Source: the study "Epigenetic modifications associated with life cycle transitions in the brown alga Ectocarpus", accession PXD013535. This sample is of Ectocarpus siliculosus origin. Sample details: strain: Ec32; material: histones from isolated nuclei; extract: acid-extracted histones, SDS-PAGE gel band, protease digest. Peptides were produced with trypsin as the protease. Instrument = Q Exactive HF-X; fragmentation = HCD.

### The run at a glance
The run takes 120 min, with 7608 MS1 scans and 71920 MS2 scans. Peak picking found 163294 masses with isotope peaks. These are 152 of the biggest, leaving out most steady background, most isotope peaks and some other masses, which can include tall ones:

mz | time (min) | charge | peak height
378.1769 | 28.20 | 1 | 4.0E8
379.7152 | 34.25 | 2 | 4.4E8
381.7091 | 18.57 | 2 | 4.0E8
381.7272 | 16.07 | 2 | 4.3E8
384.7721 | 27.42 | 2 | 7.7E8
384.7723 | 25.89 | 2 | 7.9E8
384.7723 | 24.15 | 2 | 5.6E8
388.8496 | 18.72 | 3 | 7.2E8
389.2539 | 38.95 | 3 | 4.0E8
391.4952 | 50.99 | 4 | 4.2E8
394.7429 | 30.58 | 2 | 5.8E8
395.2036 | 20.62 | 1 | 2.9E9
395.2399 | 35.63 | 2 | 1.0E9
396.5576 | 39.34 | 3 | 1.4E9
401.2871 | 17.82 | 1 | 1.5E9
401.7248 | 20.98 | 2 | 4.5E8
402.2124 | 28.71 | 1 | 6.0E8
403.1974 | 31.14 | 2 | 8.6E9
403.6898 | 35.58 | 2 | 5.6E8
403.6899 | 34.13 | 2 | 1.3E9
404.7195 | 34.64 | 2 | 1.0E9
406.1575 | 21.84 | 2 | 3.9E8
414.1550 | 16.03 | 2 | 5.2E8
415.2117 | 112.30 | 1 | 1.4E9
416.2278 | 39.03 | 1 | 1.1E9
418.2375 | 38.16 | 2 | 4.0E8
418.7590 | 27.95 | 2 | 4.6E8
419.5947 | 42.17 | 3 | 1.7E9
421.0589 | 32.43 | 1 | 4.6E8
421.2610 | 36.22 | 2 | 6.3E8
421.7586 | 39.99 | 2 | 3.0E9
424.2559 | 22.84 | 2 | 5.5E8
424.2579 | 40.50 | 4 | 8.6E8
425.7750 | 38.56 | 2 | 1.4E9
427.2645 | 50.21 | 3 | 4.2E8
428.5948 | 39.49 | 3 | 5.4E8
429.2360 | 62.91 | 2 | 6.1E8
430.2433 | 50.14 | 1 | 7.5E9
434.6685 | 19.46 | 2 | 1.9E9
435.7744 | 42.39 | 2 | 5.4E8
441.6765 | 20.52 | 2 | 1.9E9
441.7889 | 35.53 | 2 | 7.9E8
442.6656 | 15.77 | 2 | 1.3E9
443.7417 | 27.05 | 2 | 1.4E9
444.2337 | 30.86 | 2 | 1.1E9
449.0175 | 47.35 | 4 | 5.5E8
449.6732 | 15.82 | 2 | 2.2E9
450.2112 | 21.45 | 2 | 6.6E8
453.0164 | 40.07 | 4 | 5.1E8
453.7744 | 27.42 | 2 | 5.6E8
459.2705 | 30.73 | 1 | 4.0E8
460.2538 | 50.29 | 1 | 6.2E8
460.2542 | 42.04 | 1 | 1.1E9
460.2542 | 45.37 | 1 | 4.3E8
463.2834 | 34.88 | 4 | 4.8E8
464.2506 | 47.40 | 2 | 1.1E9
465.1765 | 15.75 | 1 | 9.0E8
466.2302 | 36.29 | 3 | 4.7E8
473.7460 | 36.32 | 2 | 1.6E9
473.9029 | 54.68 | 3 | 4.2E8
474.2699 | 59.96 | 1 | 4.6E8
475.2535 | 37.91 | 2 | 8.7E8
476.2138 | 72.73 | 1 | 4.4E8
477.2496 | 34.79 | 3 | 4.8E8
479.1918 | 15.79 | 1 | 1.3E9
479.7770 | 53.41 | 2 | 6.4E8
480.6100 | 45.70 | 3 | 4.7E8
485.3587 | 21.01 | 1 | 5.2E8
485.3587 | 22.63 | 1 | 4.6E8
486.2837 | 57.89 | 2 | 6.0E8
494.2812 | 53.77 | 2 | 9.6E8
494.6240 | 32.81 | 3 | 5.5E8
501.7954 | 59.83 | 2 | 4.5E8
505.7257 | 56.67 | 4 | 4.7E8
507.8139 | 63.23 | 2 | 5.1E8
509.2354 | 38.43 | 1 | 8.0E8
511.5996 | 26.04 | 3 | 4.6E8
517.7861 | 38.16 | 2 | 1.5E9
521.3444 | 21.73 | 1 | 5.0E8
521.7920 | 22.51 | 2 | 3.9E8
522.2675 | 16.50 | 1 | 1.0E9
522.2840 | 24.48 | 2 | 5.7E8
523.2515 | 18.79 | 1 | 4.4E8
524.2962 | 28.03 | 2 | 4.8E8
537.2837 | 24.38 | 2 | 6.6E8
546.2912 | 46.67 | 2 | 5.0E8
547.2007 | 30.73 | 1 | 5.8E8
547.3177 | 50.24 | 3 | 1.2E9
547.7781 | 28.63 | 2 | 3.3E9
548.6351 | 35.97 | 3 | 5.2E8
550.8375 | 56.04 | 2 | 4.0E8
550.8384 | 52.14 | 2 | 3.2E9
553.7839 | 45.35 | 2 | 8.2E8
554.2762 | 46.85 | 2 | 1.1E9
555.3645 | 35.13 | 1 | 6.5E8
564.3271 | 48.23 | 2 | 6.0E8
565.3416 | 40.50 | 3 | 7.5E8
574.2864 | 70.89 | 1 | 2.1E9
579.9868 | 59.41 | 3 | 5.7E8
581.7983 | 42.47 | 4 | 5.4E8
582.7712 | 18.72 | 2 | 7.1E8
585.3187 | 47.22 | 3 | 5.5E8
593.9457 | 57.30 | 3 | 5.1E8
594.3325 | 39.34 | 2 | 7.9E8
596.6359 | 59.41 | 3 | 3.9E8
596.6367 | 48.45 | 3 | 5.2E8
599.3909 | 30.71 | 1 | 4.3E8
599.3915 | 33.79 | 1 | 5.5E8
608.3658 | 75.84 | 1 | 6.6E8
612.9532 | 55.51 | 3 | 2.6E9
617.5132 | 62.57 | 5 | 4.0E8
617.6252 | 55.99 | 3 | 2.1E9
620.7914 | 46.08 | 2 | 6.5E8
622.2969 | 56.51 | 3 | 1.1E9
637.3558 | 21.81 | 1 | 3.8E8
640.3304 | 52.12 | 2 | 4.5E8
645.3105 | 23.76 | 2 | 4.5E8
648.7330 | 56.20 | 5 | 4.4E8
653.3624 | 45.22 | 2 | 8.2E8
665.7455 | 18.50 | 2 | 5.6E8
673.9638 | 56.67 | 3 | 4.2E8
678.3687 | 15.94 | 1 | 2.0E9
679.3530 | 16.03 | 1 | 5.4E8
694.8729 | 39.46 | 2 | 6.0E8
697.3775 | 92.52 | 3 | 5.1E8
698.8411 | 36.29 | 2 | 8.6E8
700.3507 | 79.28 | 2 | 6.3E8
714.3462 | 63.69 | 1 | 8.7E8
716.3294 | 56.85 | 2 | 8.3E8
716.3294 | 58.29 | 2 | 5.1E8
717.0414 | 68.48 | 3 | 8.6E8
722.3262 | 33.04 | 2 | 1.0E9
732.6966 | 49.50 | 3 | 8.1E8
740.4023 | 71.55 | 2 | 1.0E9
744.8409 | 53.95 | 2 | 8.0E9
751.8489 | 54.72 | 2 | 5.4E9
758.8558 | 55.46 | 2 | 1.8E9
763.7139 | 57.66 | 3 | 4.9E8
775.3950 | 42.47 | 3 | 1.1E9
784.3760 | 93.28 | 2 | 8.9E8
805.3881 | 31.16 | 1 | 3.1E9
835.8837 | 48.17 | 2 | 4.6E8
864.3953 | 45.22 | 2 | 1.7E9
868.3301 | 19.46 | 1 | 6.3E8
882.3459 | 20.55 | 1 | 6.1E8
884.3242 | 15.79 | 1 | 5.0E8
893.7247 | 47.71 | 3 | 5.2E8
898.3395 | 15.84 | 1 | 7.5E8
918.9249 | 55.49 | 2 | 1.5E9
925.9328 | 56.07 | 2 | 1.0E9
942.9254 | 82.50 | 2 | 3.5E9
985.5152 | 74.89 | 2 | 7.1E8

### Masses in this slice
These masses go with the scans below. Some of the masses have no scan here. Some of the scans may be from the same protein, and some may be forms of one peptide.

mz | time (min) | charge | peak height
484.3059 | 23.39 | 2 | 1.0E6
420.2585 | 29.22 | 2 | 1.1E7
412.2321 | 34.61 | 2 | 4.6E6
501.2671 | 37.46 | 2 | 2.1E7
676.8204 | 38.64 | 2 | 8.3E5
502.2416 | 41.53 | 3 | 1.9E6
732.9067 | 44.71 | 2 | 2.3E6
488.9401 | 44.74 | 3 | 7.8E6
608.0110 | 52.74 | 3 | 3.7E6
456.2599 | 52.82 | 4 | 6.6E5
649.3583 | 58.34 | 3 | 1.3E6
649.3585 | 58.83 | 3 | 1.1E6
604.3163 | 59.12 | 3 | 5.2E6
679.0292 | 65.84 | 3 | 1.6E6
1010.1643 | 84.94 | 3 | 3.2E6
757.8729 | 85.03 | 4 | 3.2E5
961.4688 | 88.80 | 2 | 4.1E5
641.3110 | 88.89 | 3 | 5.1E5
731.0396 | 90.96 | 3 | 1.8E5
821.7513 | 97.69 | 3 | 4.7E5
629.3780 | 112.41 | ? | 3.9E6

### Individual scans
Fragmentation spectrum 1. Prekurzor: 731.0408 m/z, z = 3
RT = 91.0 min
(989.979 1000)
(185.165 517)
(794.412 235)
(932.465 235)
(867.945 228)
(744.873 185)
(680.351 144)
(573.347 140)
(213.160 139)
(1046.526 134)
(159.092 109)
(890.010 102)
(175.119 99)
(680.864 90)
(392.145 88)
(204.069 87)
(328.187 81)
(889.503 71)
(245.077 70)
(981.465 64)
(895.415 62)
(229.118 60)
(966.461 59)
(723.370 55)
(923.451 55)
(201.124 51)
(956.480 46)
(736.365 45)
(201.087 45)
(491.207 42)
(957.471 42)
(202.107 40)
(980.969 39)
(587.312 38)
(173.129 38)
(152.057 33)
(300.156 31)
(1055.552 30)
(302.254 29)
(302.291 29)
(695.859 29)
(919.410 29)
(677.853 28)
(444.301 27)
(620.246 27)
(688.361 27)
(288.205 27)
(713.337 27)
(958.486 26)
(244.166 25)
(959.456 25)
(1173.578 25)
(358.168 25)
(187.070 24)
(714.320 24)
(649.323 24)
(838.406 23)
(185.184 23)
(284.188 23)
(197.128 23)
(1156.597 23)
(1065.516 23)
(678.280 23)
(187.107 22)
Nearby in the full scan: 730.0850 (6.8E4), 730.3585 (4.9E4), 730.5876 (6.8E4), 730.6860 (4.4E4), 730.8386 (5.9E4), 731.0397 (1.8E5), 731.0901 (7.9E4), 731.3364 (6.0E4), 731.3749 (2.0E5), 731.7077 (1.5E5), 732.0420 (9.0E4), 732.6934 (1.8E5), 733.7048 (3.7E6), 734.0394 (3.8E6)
Peak identities: y1+ 175.119 | y2+ 288.205 | y3+ 444.301 | y4+ 573.347 | y10++ 587.312 | y11++ 680.351 | y12++ 744.873 | y13++ 794.412 | y14++ 867.945 | y15++ 932.465 | y16++ 989.979 | y17++ 1046.526 | b2+ 213.160 | b3+ 328.187 | y8-NH3+ 956.480 | y9-NH3+ 1055.552 | y10-NH3+ 1156.597 | y12-NH3++ 736.365 | y15-H2O++ 923.451 | y16-H2O++ 980.969 | y16-NH3++ 981.465 | a2+ 185.165 | internal TV-CO 173.129 | internal GE 187.070 | internal TV 201.124 | internal ID 229.118 | internal DE 245.077 | internal DEF 392.145 | immonium W 159.092
Putative peptide: VIDEFVEWTVGEVDERLR [0.99]
Source protein: Uncharacterized protein (Esi_0083_0067, D7G7I4)

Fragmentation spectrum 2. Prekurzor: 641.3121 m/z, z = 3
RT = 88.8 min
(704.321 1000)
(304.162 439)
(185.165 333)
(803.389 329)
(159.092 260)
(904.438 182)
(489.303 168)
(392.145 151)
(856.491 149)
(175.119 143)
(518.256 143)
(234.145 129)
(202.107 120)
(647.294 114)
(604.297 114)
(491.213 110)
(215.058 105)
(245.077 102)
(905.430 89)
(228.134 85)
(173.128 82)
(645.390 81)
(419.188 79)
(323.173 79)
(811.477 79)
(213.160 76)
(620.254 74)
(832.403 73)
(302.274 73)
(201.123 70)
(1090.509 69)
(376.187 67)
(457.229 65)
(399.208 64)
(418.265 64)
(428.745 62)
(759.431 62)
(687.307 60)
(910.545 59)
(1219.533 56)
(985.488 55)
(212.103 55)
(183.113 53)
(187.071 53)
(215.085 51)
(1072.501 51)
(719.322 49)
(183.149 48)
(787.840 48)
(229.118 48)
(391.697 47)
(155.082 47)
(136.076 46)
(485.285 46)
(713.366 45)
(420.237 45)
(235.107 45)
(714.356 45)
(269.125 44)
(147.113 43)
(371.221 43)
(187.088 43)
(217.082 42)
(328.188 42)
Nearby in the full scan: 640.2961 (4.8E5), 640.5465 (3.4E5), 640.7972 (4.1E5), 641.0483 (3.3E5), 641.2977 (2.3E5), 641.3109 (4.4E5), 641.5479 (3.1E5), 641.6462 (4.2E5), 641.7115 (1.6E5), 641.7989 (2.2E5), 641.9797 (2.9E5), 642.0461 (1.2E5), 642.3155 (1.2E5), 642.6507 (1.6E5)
Against scan 1, this peptide measures about 269.19 Da lighter. Recurring here: scan 1's b2+, b3+ and y1+. Moved by the same mass: that scan's y4+ to 304.162 (y2+ here).
Peak identities: y1+ 175.119 | y2+ 304.162 | y3+ 419.188 | y4+ 518.256 | y5+ 647.294 | y6+ 704.321 | y7+ 803.389 | y8+ 904.438 | y9+ 1090.509 | b2+ 213.160 | b3+ 328.188 | b4+ 457.229 | b5+ 604.297 | b7+ 832.403 | y9-H2O+ 1072.501 | a2+ 185.165 | internal TV-CO 173.128 | internal TV-H2O 183.113 | internal GE 187.071 | internal TV 201.123 | internal DE-CO 217.082 | internal ID 229.118 | internal DE 245.077 | internal EFV 376.187 | internal DEF 392.145 | internal DEFV 491.213 | immonium W 159.092
Putative peptide: VIDEFVEWTVGEVDER [0.99]
Source protein: Uncharacterized protein (Esi_0083_0067, D7G7I4)

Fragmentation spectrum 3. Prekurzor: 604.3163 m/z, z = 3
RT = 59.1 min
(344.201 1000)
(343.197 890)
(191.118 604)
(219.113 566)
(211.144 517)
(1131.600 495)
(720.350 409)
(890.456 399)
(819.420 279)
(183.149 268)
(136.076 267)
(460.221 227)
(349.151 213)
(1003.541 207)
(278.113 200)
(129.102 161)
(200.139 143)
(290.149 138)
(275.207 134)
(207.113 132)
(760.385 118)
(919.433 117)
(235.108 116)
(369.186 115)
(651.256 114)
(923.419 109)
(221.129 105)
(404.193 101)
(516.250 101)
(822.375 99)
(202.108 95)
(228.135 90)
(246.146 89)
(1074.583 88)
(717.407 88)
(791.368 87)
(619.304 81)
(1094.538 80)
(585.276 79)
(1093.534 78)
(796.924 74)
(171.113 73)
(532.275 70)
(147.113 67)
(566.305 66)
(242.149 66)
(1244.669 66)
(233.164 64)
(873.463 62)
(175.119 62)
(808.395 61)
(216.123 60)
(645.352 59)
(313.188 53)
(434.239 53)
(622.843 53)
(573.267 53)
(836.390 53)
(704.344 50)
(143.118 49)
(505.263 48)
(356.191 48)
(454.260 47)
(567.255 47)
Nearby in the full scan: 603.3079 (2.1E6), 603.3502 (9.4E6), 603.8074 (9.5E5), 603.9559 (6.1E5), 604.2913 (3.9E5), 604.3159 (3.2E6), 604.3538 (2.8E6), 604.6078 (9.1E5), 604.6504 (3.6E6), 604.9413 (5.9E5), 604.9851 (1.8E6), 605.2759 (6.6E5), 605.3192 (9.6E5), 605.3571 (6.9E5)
Peak identities: y1+ 147.113 | y2+ 275.207 | y4+ 505.263 | y5+ 619.304 | y6+ 720.350 | y7+ 819.420 | y8+ 890.456 | y9+ 1003.541 | y10+ 1074.583 | y11+ 1131.600 | y11++ 566.305 | y12++ 622.843 | y15++ 796.924 | b2+ 219.113 | b3+ 290.149 | b5+ 567.255 | b8+ 808.395 | y1-H2O+ 129.102 | b8-NH3+ 791.368 | a2+ 191.118 | internal IGA 242.149 | internal GALA 313.188 | internal AYN 349.151 | internal NIGA 356.191 | immonium Y 136.076
Putative peptide: FAAYNIGALAVTNDDKK [0.99]
Source protein: CBS domain-containing protein (Esi_0008_0234, D7G770)

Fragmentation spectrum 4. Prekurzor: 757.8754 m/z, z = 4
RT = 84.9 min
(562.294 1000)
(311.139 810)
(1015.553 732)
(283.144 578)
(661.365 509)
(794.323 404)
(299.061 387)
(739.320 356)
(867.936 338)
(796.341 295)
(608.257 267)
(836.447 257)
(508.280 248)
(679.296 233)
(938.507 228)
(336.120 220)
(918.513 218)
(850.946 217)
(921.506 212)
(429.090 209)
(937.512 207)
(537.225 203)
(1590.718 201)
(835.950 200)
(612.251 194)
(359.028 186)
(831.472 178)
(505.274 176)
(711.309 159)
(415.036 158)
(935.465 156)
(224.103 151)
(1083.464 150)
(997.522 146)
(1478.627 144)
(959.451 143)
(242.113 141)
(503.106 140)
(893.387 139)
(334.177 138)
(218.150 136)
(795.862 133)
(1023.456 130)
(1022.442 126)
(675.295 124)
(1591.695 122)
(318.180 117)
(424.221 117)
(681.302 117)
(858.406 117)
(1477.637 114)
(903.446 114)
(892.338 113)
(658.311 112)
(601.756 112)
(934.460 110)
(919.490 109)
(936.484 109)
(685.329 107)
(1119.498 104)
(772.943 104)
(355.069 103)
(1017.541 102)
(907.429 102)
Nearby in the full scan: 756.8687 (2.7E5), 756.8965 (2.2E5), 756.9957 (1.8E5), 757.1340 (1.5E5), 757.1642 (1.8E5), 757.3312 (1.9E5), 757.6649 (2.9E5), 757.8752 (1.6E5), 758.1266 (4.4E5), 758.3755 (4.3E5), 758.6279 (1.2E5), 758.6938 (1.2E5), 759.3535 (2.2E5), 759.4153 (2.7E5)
Peak identities: y5+ 505.274 | y6+ 562.294 | y7+ 661.365 | y9+ 831.472 | y11+ 1015.553 | y11++ 508.280 | b2+ 311.139 | b3+ 424.221 | a2+ 283.144 | internal PSG-H2O 224.103 | internal PSG 242.113
Putative peptide: YFIPADGDDPSHPNVFQLPSGLVGSGSVR [0.90]
Source protein: DIX domain-containing protein (Esi_0064_0044, D8LR97)

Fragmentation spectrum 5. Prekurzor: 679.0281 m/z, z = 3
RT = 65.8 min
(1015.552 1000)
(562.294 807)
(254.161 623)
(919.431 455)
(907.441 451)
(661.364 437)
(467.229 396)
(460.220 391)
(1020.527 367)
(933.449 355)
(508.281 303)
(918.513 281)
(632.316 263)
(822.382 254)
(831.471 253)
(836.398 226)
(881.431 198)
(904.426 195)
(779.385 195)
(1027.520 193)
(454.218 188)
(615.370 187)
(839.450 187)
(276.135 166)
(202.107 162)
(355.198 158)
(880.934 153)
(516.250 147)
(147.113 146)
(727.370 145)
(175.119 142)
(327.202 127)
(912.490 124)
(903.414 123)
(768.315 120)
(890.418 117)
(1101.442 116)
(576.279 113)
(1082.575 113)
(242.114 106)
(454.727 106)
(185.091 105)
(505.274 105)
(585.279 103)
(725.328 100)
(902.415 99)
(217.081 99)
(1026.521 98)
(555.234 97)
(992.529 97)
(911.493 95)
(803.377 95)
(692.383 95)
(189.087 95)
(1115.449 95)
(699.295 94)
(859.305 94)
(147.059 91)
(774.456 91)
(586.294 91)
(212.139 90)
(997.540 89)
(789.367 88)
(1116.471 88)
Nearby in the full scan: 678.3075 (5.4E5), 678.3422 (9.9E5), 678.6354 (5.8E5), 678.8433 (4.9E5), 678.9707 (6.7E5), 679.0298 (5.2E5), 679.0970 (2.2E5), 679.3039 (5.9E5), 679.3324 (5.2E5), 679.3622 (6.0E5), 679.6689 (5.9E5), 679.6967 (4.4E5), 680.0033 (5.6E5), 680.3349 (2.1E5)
Compared with scan 4, this peptide measures about 993.41 Da lighter. Shared peaks include that scan's y5+, y6+, y7+, y9+, y11+ and y11++.
Peak identities: y1+ 175.119 | y5+ 505.274 | y6+ 562.294 | y7+ 661.364 | y8+ 774.456 | y9+ 831.471 | y10+ 918.513 | y11+ 1015.552 | y11++ 508.281 | b2+ 185.091 | b6+ 632.316 | b7+ 779.385 | b8+ 907.441 | b9+ 1020.527 | y11-H2O+ 997.540 | b8-NH3+ 890.418 | a9+ 992.529 | internal PSG 242.114 | internal FQ 276.135 | internal GLVG 327.202 | internal LPSG 355.198
Putative peptide: PSHPNVFQLPSGLVGSGSVR [0.99]
Source protein: DIX domain-containing protein (Esi_0064_0044, D8LR97)

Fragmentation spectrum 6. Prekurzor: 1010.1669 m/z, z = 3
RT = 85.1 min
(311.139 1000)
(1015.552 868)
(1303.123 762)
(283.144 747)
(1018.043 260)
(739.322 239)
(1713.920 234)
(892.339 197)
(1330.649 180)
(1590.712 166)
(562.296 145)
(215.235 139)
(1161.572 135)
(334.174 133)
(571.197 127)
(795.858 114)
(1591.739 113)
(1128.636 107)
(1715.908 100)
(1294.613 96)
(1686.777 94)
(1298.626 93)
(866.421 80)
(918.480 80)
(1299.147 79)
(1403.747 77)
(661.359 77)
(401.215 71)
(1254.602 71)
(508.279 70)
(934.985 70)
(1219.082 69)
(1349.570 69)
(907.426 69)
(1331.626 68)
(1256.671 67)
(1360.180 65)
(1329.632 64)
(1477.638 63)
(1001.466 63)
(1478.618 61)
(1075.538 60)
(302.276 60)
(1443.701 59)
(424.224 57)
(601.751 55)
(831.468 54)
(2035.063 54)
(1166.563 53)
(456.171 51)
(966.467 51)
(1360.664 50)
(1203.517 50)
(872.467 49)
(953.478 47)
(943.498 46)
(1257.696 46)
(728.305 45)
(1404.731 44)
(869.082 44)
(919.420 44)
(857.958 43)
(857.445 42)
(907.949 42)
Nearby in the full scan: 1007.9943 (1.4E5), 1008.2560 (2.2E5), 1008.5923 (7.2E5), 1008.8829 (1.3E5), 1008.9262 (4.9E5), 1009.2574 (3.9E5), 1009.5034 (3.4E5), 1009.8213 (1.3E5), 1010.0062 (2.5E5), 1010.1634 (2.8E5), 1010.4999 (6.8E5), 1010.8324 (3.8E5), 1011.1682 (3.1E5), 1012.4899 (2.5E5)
The same neutral mass as scan 4, in a different charge state and at about the same time. The peaks in common include that scan's b2+, b3+, y6+, y7+, y9+, y11+ and y11++.
Peak identities: y6+ 562.296 | y7+ 661.359 | y9+ 831.468 | y11+ 1015.552 | y11++ 508.279 | y12+ 1128.636 | y13+ 1256.671 | y14+ 1403.747 | y17+ 1713.920 | y20+ 2035.063 | y20++ 1018.043 | y21++ 1075.538 | y23++ 1161.572 | y24++ 1219.082 | y25++ 1254.602 | y26++ 1303.123 | b2+ 311.139 | b3+ 424.224 | y4-NH3+ 401.215 | y26-NH3++ 1294.613 | a2+ 283.144 | internal PADGD 456.171 | internal PADGDD 571.197
Putative peptide: YFIPADGDDPSHPNVFQLPSGLVGSGSVR [0.99]
Source protein: DIX domain-containing protein (Esi_0064_0044, D8LR97)

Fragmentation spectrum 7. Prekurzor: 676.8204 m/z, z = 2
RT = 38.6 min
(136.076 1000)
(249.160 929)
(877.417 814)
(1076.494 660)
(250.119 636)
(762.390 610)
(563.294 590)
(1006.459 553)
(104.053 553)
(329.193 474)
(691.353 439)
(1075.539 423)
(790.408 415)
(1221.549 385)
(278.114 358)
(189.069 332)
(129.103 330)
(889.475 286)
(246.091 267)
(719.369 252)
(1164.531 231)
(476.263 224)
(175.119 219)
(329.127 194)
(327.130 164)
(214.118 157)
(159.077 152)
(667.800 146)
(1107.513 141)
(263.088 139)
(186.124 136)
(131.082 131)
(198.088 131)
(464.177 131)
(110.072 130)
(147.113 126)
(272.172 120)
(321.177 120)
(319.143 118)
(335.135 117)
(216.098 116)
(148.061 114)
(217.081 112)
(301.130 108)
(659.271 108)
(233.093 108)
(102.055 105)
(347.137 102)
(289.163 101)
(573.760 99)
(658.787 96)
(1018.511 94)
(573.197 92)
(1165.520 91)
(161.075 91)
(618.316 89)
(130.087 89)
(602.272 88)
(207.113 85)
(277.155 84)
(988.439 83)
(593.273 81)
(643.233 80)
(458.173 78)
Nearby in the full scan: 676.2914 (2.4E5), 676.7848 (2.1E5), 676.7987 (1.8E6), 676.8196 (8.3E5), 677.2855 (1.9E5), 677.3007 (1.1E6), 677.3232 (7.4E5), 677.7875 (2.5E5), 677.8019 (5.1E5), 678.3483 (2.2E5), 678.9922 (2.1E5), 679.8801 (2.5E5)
Peak identities: y1+ 175.119 | y2+ 289.163 | y5+ 618.316 | y6+ 719.369 | y7+ 790.408 | y8+ 889.475 | y9+ 1018.511 | y10+ 1075.539 | b2+ 278.114 | b3+ 335.135 | b4+ 464.177 | a2+ 250.119 | immonium E 102.055 | immonium Y 136.076
Putative peptide: NYGEVATTVENR [0.90]
Source protein: CBS domain-containing protein (Esi_0008_0234, D7G770)

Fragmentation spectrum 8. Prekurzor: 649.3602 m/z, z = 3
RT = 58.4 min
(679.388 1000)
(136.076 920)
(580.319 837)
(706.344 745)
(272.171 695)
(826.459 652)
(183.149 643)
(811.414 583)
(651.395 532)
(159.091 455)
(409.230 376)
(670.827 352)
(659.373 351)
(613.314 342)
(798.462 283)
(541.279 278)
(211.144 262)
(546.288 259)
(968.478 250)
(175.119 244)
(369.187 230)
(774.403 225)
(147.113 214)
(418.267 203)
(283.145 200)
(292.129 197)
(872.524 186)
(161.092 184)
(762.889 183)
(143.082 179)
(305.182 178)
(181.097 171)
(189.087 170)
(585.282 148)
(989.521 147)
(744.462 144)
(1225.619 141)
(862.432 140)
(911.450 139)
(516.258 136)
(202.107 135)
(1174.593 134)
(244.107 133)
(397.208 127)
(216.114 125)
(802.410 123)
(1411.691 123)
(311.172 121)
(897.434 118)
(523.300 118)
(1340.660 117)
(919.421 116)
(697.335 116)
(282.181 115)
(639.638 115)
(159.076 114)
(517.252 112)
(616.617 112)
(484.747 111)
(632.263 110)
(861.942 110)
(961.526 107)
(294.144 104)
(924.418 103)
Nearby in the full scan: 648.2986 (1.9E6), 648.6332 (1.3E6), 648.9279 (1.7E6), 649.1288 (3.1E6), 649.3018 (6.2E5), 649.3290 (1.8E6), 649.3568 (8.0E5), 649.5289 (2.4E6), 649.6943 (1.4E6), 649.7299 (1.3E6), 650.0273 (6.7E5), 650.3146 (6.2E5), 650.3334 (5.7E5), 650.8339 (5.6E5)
Peak identities: y1+ 147.113 | y3+ 305.182 | y4+ 418.267 | y7+ 744.462 | y9+ 872.524 | b2+ 189.087 | a2+ 161.092
Putative peptide: STPVKEIATM(+15.99)GANLVIASK [0.90]
Source protein: CBS domain-containing protein (Esi_0008_0234, D7G770)

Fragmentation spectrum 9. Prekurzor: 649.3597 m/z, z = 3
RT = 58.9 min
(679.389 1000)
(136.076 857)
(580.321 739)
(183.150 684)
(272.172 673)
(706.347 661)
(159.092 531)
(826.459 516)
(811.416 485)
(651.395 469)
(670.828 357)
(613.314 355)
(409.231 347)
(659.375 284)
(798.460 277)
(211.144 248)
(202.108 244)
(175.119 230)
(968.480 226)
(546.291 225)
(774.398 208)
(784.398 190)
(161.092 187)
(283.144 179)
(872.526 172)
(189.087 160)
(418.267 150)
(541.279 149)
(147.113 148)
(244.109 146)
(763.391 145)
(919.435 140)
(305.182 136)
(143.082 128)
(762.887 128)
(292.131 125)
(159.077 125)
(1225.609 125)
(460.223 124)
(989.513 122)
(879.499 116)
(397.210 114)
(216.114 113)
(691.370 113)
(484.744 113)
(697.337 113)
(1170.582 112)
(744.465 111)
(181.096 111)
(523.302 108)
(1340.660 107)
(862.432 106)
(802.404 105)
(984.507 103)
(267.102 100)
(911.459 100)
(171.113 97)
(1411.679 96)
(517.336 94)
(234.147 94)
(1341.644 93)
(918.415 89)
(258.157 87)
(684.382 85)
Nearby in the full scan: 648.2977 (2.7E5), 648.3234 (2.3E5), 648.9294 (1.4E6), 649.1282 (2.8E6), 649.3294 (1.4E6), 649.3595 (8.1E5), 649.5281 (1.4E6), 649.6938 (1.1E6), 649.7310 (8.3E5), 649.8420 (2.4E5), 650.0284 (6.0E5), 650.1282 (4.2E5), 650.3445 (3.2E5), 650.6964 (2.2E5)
The same precursor as scan 8 and at about the same time. The peaks in common include scan 8's b2+, y1+, y3+, y4+, y7+ and y9+.
Peak identities: y1+ 147.113 | y2+ 234.147 | y3+ 305.182 | y4+ 418.267 | y5+ 517.336 | y7+ 744.465 | y9+ 872.526 | y17++ 879.499 | b2+ 189.087 | b8+ 826.459 | a2+ 161.092
Putative peptide: STPVKEIATM(+15.99)GANLVIASK [0.90]
Source protein: CBS domain-containing protein (Esi_0008_0234, D7G770)
Apparently also in the isolation window: RTPPAGVFYQGWSATPIANGSLGHDIHHPR (5+), giving y1+ 175.119 | b2+ 258.157 | y2+ 272.172 | y3+ 409.231 | b5+ 523.302 | y4+ 546.291 | b6+ 580.321 | y5+ 659.375 | b7+ 679.389 | y6+ 774.398 | y7+ 911.459 | y8+ 968.480

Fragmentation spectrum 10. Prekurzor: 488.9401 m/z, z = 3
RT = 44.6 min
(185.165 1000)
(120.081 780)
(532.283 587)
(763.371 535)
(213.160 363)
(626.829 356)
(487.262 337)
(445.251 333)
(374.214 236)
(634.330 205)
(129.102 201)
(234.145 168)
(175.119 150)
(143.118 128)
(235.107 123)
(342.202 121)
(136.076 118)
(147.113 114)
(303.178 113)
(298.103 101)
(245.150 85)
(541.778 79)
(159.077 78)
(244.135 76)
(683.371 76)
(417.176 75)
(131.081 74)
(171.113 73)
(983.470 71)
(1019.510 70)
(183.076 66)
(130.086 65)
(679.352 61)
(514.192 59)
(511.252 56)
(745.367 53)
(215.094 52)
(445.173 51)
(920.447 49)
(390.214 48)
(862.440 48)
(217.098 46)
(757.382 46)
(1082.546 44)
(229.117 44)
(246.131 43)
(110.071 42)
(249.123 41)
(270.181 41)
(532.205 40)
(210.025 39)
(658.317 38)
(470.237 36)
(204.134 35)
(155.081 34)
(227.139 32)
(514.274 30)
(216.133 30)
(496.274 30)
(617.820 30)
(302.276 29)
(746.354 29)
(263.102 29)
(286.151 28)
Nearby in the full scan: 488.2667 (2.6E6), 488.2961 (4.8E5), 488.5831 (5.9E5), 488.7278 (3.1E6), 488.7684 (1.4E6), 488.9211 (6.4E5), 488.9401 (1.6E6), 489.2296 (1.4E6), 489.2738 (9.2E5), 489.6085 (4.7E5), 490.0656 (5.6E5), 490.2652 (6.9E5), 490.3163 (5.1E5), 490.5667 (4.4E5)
Peak identities: y1+ 147.113 | y2+ 234.145 | y4+ 496.274 | y8+ 983.470 | y9+ 1082.546 | y9++ 541.778 | y11++ 626.829 | y12++ 683.371 | b2+ 213.160 | b3+ 270.181 | y1-H2O+ 129.102 | y1-NH3+ 130.086 | y2-H2O+ 216.133 | y11-H2O++ 617.820 | a2+ 185.165 | immonium Y 136.076
Putative peptide: VIGIVSERDYVSK [0.99]
Source protein: CBS domain-containing protein (Esi_0008_0234, D7G770)

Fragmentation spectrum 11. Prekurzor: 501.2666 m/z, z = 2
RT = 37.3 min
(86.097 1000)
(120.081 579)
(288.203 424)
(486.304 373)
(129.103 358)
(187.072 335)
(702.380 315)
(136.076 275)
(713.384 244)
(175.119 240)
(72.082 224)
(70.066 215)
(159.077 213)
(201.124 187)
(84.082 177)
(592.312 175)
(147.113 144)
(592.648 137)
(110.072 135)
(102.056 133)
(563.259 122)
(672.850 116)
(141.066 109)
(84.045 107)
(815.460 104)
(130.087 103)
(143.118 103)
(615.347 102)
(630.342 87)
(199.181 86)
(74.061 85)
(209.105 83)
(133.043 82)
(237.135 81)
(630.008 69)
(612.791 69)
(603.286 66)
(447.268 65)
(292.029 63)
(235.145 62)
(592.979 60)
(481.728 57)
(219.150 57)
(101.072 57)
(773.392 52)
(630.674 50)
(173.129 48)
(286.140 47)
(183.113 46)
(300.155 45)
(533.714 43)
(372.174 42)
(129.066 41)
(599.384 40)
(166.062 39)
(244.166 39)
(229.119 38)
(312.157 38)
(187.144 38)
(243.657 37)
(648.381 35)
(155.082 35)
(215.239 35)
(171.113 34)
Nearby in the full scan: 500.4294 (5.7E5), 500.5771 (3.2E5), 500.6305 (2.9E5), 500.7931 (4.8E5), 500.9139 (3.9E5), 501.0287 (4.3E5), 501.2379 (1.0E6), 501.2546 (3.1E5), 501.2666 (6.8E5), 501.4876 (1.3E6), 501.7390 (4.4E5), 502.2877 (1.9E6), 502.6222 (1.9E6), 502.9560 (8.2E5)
Peak identities: y1+ 175.119 | y4+ 486.304 | y4++ 243.657 | y5+ 615.347 | y6+ 702.380 | y7+ 815.460 | b2+ 187.072 | b3+ 300.155 | y4-NH3++ 235.145 | a2+ 159.077 | immonium P 70.066 | immonium T 74.061 | immonium E-H2O 84.045 | immonium L/I 86.097 | immonium E 102.056
Putative peptide: GELSEPLTR [0.98]
Source protein: Uncharacterized protein (Esi_0083_0067, D7G7I4)

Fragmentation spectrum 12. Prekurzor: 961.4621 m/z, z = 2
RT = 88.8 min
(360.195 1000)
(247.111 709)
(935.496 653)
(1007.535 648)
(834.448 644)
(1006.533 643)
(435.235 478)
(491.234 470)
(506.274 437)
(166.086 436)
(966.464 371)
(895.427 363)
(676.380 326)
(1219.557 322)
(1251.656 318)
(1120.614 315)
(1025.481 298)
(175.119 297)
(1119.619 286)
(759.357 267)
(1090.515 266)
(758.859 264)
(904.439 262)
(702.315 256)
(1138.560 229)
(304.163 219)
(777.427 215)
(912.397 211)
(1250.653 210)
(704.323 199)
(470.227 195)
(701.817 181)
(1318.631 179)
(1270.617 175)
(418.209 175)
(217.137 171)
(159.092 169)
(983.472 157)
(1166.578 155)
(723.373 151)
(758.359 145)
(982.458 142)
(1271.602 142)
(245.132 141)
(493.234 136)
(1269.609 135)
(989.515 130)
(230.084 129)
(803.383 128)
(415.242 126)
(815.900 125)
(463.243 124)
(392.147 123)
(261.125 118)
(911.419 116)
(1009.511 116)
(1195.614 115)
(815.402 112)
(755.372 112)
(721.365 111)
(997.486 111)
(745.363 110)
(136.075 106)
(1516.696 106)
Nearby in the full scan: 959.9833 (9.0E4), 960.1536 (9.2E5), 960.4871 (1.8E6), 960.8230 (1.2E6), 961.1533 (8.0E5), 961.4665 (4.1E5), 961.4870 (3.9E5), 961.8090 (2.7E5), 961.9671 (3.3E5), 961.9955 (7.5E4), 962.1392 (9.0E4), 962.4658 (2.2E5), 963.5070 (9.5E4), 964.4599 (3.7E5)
The same neutral mass as scan 2, at another charge and at about the same time. Recurring here: scan 2's y1+, y2+, y6+, y8+ and y9+.
Peak identities: y1+ 175.119 | y2+ 304.163 | y6+ 704.323 | y8+ 904.439 | y9+ 1090.515 | y10+ 1219.557 | y11+ 1318.631 | immonium W 159.092
Putative peptide: VIDEFVEWTVGEVDER [0.90]
Source protein: Uncharacterized protein (Esi_0083_0067, D7G7I4)
Apparently also in the isolation window: VM(+15.99)LMPEDKPETDLIMIATGTGIAPYR (3+), giving b2+ 247.111 | b3+ 360.195 | y3+ 435.235 | b4+ 491.234 | y4+ 506.274 | y6+ 676.380 | y7+ 777.427 | y8+ 834.448 | y9+ 935.496 | y10+ 1006.533 | y11+ 1119.619 | y12+ 1250.653

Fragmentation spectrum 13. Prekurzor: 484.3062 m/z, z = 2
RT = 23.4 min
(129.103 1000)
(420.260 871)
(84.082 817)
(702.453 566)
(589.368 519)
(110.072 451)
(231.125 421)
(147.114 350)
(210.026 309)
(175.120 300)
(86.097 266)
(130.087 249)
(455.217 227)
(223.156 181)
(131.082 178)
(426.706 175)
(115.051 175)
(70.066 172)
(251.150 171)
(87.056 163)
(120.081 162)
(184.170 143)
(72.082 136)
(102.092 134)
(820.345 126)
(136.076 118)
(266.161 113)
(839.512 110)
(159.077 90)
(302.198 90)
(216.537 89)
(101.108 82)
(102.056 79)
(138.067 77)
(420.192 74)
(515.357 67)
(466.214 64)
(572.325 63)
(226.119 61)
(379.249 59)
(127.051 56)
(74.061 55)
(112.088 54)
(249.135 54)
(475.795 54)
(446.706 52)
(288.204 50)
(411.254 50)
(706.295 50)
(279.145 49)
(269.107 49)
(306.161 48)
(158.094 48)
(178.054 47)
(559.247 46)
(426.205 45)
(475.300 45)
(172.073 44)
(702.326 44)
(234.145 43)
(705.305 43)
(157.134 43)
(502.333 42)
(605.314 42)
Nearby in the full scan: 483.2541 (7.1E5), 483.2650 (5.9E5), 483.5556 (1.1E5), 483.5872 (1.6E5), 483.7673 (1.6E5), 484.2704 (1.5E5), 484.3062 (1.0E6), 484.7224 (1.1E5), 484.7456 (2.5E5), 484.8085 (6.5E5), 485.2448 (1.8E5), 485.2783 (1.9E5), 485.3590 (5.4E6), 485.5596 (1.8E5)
Peak identities: y1+ 175.120 | y2+ 288.204 | y4+ 502.333 | y5+ 589.368 | y6+ 702.453 | y7+ 839.512 | y7++ 420.260 | b2+ 266.161 | b3+ 379.249 | y1-NH3+ 158.094 | y7-H2O++ 411.254 | b2-NH3+ 249.135 | a1+ 101.108 | p-H2O++ 475.300 | p-NH3++ 475.795 | immonium T 74.061 | immonium K-NH3 84.082 | immonium L/I 86.097 | immonium H 110.072 | immonium R-NH3 112.088
Putative peptide: KHISTLLR [0.99]
Source protein: Uncharacterized protein (Esi_0083_0067, D7G7I4)

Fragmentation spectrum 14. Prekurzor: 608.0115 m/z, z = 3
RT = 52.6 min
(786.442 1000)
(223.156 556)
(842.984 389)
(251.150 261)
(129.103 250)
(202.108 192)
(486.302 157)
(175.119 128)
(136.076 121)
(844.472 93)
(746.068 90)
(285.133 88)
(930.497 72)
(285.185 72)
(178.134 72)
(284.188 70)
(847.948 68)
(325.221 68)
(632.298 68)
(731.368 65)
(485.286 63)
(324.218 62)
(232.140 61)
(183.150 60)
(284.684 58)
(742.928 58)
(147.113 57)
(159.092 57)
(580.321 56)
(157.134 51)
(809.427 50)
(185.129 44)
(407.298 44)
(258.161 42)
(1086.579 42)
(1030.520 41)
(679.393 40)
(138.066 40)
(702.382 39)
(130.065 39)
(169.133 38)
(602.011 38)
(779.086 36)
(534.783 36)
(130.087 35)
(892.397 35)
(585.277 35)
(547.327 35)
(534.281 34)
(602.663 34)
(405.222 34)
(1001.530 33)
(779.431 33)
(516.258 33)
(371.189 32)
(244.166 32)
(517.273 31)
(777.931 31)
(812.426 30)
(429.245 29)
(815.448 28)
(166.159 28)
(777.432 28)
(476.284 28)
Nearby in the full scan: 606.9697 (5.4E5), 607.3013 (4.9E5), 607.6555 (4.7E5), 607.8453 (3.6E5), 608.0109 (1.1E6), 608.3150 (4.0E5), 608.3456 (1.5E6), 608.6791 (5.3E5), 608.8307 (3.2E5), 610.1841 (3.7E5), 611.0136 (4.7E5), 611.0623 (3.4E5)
Against scan 11, this peptide measures about 820.49 Da heavier. The peaks in common include that scan's y1+, y4+ and y6+.
Peak identities: y1+ 175.119 | y4+ 486.302 | y6+ 702.382 | y9+ 1001.530 | y13++ 742.928 | y14++ 786.442 | y15++ 842.984 | b2+ 251.150 | y2-H2O+ 258.161 | y14-H2O++ 777.432 | y14-NH3++ 777.931 | a2+ 223.156 | p-H2O+++ 602.011
Putative peptide: HISTLLRGELSEPLTR [0.99]
Source protein: Uncharacterized protein (Esi_0083_0067, D7G7I4)

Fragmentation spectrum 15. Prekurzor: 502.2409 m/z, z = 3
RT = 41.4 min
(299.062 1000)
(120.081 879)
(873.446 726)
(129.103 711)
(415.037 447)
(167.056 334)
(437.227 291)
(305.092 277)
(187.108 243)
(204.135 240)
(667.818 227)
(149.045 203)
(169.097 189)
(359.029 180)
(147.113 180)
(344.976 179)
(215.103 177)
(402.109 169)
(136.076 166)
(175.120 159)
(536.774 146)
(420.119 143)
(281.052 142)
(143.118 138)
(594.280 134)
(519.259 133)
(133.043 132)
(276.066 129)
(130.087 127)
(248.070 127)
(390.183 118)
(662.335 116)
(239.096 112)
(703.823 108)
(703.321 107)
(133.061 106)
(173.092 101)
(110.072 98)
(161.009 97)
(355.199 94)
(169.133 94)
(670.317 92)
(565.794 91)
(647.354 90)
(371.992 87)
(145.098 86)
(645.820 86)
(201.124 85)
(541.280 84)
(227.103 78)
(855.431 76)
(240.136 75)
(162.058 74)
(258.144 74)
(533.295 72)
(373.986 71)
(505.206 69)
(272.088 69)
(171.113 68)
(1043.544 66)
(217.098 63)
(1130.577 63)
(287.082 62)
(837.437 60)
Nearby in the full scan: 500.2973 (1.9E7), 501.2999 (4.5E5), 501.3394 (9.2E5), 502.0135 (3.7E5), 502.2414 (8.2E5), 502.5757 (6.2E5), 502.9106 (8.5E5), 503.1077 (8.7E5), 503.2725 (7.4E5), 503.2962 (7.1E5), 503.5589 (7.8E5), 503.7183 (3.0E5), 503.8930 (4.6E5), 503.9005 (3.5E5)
Peak identities: y1+ 147.113 | y2+ 204.135 | y4+ 519.259 | y5+ 647.354 | y7+ 873.446 | y7++ 437.227 | y9+ 1043.544 | y10+ 1130.577 | y10++ 565.794 | y11++ 645.820 | y12++ 703.321 | b2+ 215.103 | y1-H2O+ 129.103 | y1-NH3+ 130.087 | y7-H2O+ 855.431 | a2+ 187.108 | internal SGI-H2O 240.136 | internal SGI 258.144 | internal C(+57.02)SG-H2O 287.082 | internal C(+57.02)SG 305.092 | internal PEK 355.199 | internal DC(+57.02)SG 420.119 | internal PEKW 541.280 | internal PEKWE 670.317 | immonium C(cam) 133.043 | y12++ iso1 703.823
Putative peptide: VDC(+57.02)SGIPEKWEGK [0.99]
Source protein: Uncharacterized protein (Esi_0083_0067, D7G7I4)

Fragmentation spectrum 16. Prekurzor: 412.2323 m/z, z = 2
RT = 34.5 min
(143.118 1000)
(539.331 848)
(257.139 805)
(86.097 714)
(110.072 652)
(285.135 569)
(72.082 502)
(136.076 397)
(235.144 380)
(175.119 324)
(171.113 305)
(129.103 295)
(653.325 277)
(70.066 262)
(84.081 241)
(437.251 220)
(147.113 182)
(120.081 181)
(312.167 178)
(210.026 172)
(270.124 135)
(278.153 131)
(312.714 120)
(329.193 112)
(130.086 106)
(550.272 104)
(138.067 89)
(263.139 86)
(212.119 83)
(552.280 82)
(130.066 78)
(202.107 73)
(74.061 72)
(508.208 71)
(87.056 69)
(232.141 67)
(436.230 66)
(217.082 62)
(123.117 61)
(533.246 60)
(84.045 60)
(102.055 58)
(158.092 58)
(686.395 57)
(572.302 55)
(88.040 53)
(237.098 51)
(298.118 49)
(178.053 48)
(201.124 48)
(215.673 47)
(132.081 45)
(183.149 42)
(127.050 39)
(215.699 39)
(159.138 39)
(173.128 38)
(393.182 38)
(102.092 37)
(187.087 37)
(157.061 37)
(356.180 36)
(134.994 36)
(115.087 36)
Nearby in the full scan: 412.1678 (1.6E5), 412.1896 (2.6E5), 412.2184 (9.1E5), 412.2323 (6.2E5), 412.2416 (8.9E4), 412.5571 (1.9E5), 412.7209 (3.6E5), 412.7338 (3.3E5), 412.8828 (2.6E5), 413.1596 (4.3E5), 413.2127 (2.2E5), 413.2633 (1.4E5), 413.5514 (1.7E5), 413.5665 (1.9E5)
Peak identities: y1+ 175.119 | y2+ 232.141 | y3+ 329.193 | y5+ 539.331 | y6+ 686.395 | b2+ 285.135 | y1-NH3+ 158.092 | y3-NH3+ 312.167 | a2+ 257.139 | immonium P 70.066 | immonium L/I 86.097 | immonium H 110.072 | immonium F 120.081
Putative peptide: HFPLPGR [0.99]
Source protein: DIX domain-containing protein (Esi_0064_0044, D8LR97)

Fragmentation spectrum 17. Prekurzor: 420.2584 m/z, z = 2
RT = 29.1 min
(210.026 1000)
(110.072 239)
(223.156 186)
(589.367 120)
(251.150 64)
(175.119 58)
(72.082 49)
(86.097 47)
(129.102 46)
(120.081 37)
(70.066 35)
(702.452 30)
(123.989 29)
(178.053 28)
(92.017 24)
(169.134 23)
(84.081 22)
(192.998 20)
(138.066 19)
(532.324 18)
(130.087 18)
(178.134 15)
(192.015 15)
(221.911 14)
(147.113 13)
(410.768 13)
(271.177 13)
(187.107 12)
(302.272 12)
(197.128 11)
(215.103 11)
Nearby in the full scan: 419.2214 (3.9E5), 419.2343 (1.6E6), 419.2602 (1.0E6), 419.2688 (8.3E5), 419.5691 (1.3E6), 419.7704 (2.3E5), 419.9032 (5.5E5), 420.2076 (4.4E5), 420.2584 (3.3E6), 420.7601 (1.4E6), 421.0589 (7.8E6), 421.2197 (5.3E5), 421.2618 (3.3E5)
Against scan 13, this peptide measures about 128.10 Da lighter. Shared peaks include scan 13's y1+, y5+ and y6+. Moved by the same mass: scan 13's b3+ to 251.150 (b2+ here).
Peak identities: y1+ 175.119 | y5+ 589.367 | y6+ 702.452 | b2+ 251.150 | y2-NH3+ 271.177 | a2+ 223.156 | immonium L/I 86.097 | immonium H 110.072
Putative peptide: HISTLLR [0.95]
Source protein: Uncharacterized protein (Esi_0083_0067, D7G7I4)

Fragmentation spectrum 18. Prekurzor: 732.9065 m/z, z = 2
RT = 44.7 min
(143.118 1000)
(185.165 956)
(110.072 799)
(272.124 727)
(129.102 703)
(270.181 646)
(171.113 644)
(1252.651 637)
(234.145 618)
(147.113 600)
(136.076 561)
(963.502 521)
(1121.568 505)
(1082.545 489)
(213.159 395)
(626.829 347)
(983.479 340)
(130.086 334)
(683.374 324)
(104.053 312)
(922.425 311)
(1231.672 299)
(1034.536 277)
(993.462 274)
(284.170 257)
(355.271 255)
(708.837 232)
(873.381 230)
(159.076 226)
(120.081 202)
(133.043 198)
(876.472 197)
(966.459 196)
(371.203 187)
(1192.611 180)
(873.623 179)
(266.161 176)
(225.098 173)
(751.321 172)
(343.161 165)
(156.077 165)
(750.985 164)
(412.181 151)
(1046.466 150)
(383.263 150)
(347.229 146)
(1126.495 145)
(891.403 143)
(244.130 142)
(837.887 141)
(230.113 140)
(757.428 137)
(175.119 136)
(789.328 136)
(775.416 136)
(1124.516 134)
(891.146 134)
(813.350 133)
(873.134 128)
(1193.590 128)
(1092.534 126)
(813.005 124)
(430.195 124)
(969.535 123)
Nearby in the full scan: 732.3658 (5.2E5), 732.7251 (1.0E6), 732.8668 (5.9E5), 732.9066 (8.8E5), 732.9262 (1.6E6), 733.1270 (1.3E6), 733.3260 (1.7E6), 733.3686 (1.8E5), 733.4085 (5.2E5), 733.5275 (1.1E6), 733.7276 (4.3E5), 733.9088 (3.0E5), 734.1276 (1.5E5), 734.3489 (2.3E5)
Same neutral mass as scan 10, at another charge and at about the same time. Recurring here: scan 10's b2+, b3+, y1+, y2+, y8+, y9+, y11++ and y12++.
Peak identities: y1+ 147.113 | y2+ 234.145 | y8+ 983.479 | y9+ 1082.545 | y11+ 1252.651 | y11++ 626.829 | y12++ 683.374 | b2+ 213.159 | b3+ 270.181 | b4+ 383.263 | b9+ 969.535 | b11+ 1231.672 | y1-H2O+ 129.102 | y1-NH3+ 130.086 | y8-NH3+ 966.459 | a2+ 185.165 | a4+ 355.271 | immonium Y 136.076
Putative peptide: VIGIVSERDYVSK [0.99]
Source protein: CBS domain-containing protein (Esi_0008_0234, D7G770)
Apparently also in the isolation window: GDVASASTEADLTVK (2+), giving b3+ 272.124 | b4+ 343.161 | y3+ 347.229 | b5+ 430.195 | y7+ 775.416 | y8+ 876.472 | y9+ 963.502 | y10+ 1034.536 | y11+ 1121.568 | y12+ 1192.611

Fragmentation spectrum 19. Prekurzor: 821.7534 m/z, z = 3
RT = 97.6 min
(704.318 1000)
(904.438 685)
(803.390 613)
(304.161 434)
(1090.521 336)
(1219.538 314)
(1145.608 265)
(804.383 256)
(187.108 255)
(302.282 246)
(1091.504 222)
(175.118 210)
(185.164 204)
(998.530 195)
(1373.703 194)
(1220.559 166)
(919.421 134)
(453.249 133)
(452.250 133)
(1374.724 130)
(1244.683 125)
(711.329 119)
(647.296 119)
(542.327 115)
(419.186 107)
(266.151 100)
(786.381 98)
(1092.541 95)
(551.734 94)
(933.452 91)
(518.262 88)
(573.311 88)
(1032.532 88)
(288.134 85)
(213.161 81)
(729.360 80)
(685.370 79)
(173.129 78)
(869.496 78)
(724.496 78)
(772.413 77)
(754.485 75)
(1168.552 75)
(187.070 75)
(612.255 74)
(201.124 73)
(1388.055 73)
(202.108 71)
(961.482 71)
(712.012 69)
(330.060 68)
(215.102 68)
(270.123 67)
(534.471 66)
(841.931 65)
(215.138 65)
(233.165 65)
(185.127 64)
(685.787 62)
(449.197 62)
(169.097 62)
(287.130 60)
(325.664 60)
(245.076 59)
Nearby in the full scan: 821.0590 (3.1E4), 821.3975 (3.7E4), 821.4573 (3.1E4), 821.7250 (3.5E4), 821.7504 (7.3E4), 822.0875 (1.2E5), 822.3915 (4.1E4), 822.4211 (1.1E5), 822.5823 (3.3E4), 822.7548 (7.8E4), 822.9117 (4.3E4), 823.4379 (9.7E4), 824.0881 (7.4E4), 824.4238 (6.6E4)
Against scan 2, this peptide measures about 541.32 Da heavier. The peaks in common include scan 2's y2+, y3+, y4+, y5+, y6+, y7+, y8+ and y9+. Moved by the same mass: that scan's b2+ to 754.485 (b7+ here), b3+ to 869.496 (b8+ here), b5+ to 1145.608 (b10+ here).
Peak identities: y1+ 175.118 | y2+ 304.161 | y3+ 419.186 | y4+ 518.262 | y5+ 647.296 | y6+ 704.318 | y7+ 803.390 | y8+ 904.438 | y9+ 1090.521 | y10+ 1219.538 | b2+ 213.161 | b5+ 542.327 | b7+ 754.485 | b8+ 869.496 | b10+ 1145.608 | b10++ 573.311 | b11+ 1244.683 | y2-NH3+ 287.130 | a2+ 185.164 | internal VS-H2O 169.097 | internal TV-CO 173.129 | internal GE 187.070 | internal VS 187.108 | internal TV 201.124 | internal VD 215.102 | internal DE 245.076 | internal WT-H2O 270.123 | internal WT 288.134
Putative peptide: LVSNKVIDEFVEWTVGEVDER [0.99]
Source protein: Uncharacterized protein (Esi_0083_0067, D7G7I4)

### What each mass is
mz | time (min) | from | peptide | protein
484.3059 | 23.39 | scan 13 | KHISTLLR | Uncharacterized protein (D7G7I4)
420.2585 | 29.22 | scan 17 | HISTLLR | Uncharacterized protein (D7G7I4)
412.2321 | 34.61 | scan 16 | HFPLPGR | DIX domain-containing protein (D8LR97)
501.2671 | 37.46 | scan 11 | GELSEPLTR | Uncharacterized protein (D7G7I4)
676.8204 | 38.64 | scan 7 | NYGEVATTVENR | CBS domain-containing protein (D7G770)
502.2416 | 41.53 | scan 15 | VDC(+57.02)SGIPEKWEGK | Uncharacterized protein (D7G7I4)
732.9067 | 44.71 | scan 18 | VIGIVSERDYVSK | CBS domain-containing protein (D7G770)
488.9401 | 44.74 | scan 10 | VIGIVSERDYVSK | CBS domain-containing protein (D7G770)
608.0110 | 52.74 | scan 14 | HISTLLRGELSEPLTR | Uncharacterized protein (D7G7I4)
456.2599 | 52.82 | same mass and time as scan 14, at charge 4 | HISTLLRGELSEPLTR | Uncharacterized protein (D7G7I4)
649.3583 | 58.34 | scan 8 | STPVKEIATM(+15.99)GANLVIASK | CBS domain-containing protein (D7G770)
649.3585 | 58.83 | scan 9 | STPVKEIATM(+15.99)GANLVIASK | CBS domain-containing protein (D7G770)
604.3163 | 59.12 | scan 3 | FAAYNIGALAVTNDDKK | CBS domain-containing protein (D7G770)
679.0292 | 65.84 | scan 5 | PSHPNVFQLPSGLVGSGSVR | DIX domain-containing protein (D8LR97)
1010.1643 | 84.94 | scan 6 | YFIPADGDDPSHPNVFQLPSGLVGSGSVR | DIX domain-containing protein (D8LR97)
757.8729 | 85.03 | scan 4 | YFIPADGDDPSHPNVFQLPSGLVGSGSVR | DIX domain-containing protein (D8LR97)
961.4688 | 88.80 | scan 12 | VIDEFVEWTVGEVDER | Uncharacterized protein (D7G7I4)
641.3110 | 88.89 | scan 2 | VIDEFVEWTVGEVDER | Uncharacterized protein (D7G7I4)
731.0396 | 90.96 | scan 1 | VIDEFVEWTVGEVDERLR | Uncharacterized protein (D7G7I4)
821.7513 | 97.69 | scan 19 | LVSNKVIDEFVEWTVGEVDER | Uncharacterized protein (D7G7I4)
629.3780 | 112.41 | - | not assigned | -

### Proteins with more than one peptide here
- Scans 1, 2, 11, 12, 13, 14, 15, 17 and 19: 8 peptides of Uncharacterized protein (Esi_0083_0067, D7G7I4). These scans cover residues 74-90, 96-108 and 112-134 of its 168 residues.
- Scans 3, 7, 8, 9, 10 and 18: 4 peptides of CBS domain-containing protein (Esi_0008_0234, D7G770). These scans cover residues 43-54, 86-115 and 125-143 of its 210 residues.
- Scans 4, 5, 6 and 16: 3 peptides of DIX domain-containing protein (Esi_0064_0044, D8LR97). These scans cover residues 4-32 and 39-45 of its 241 residues.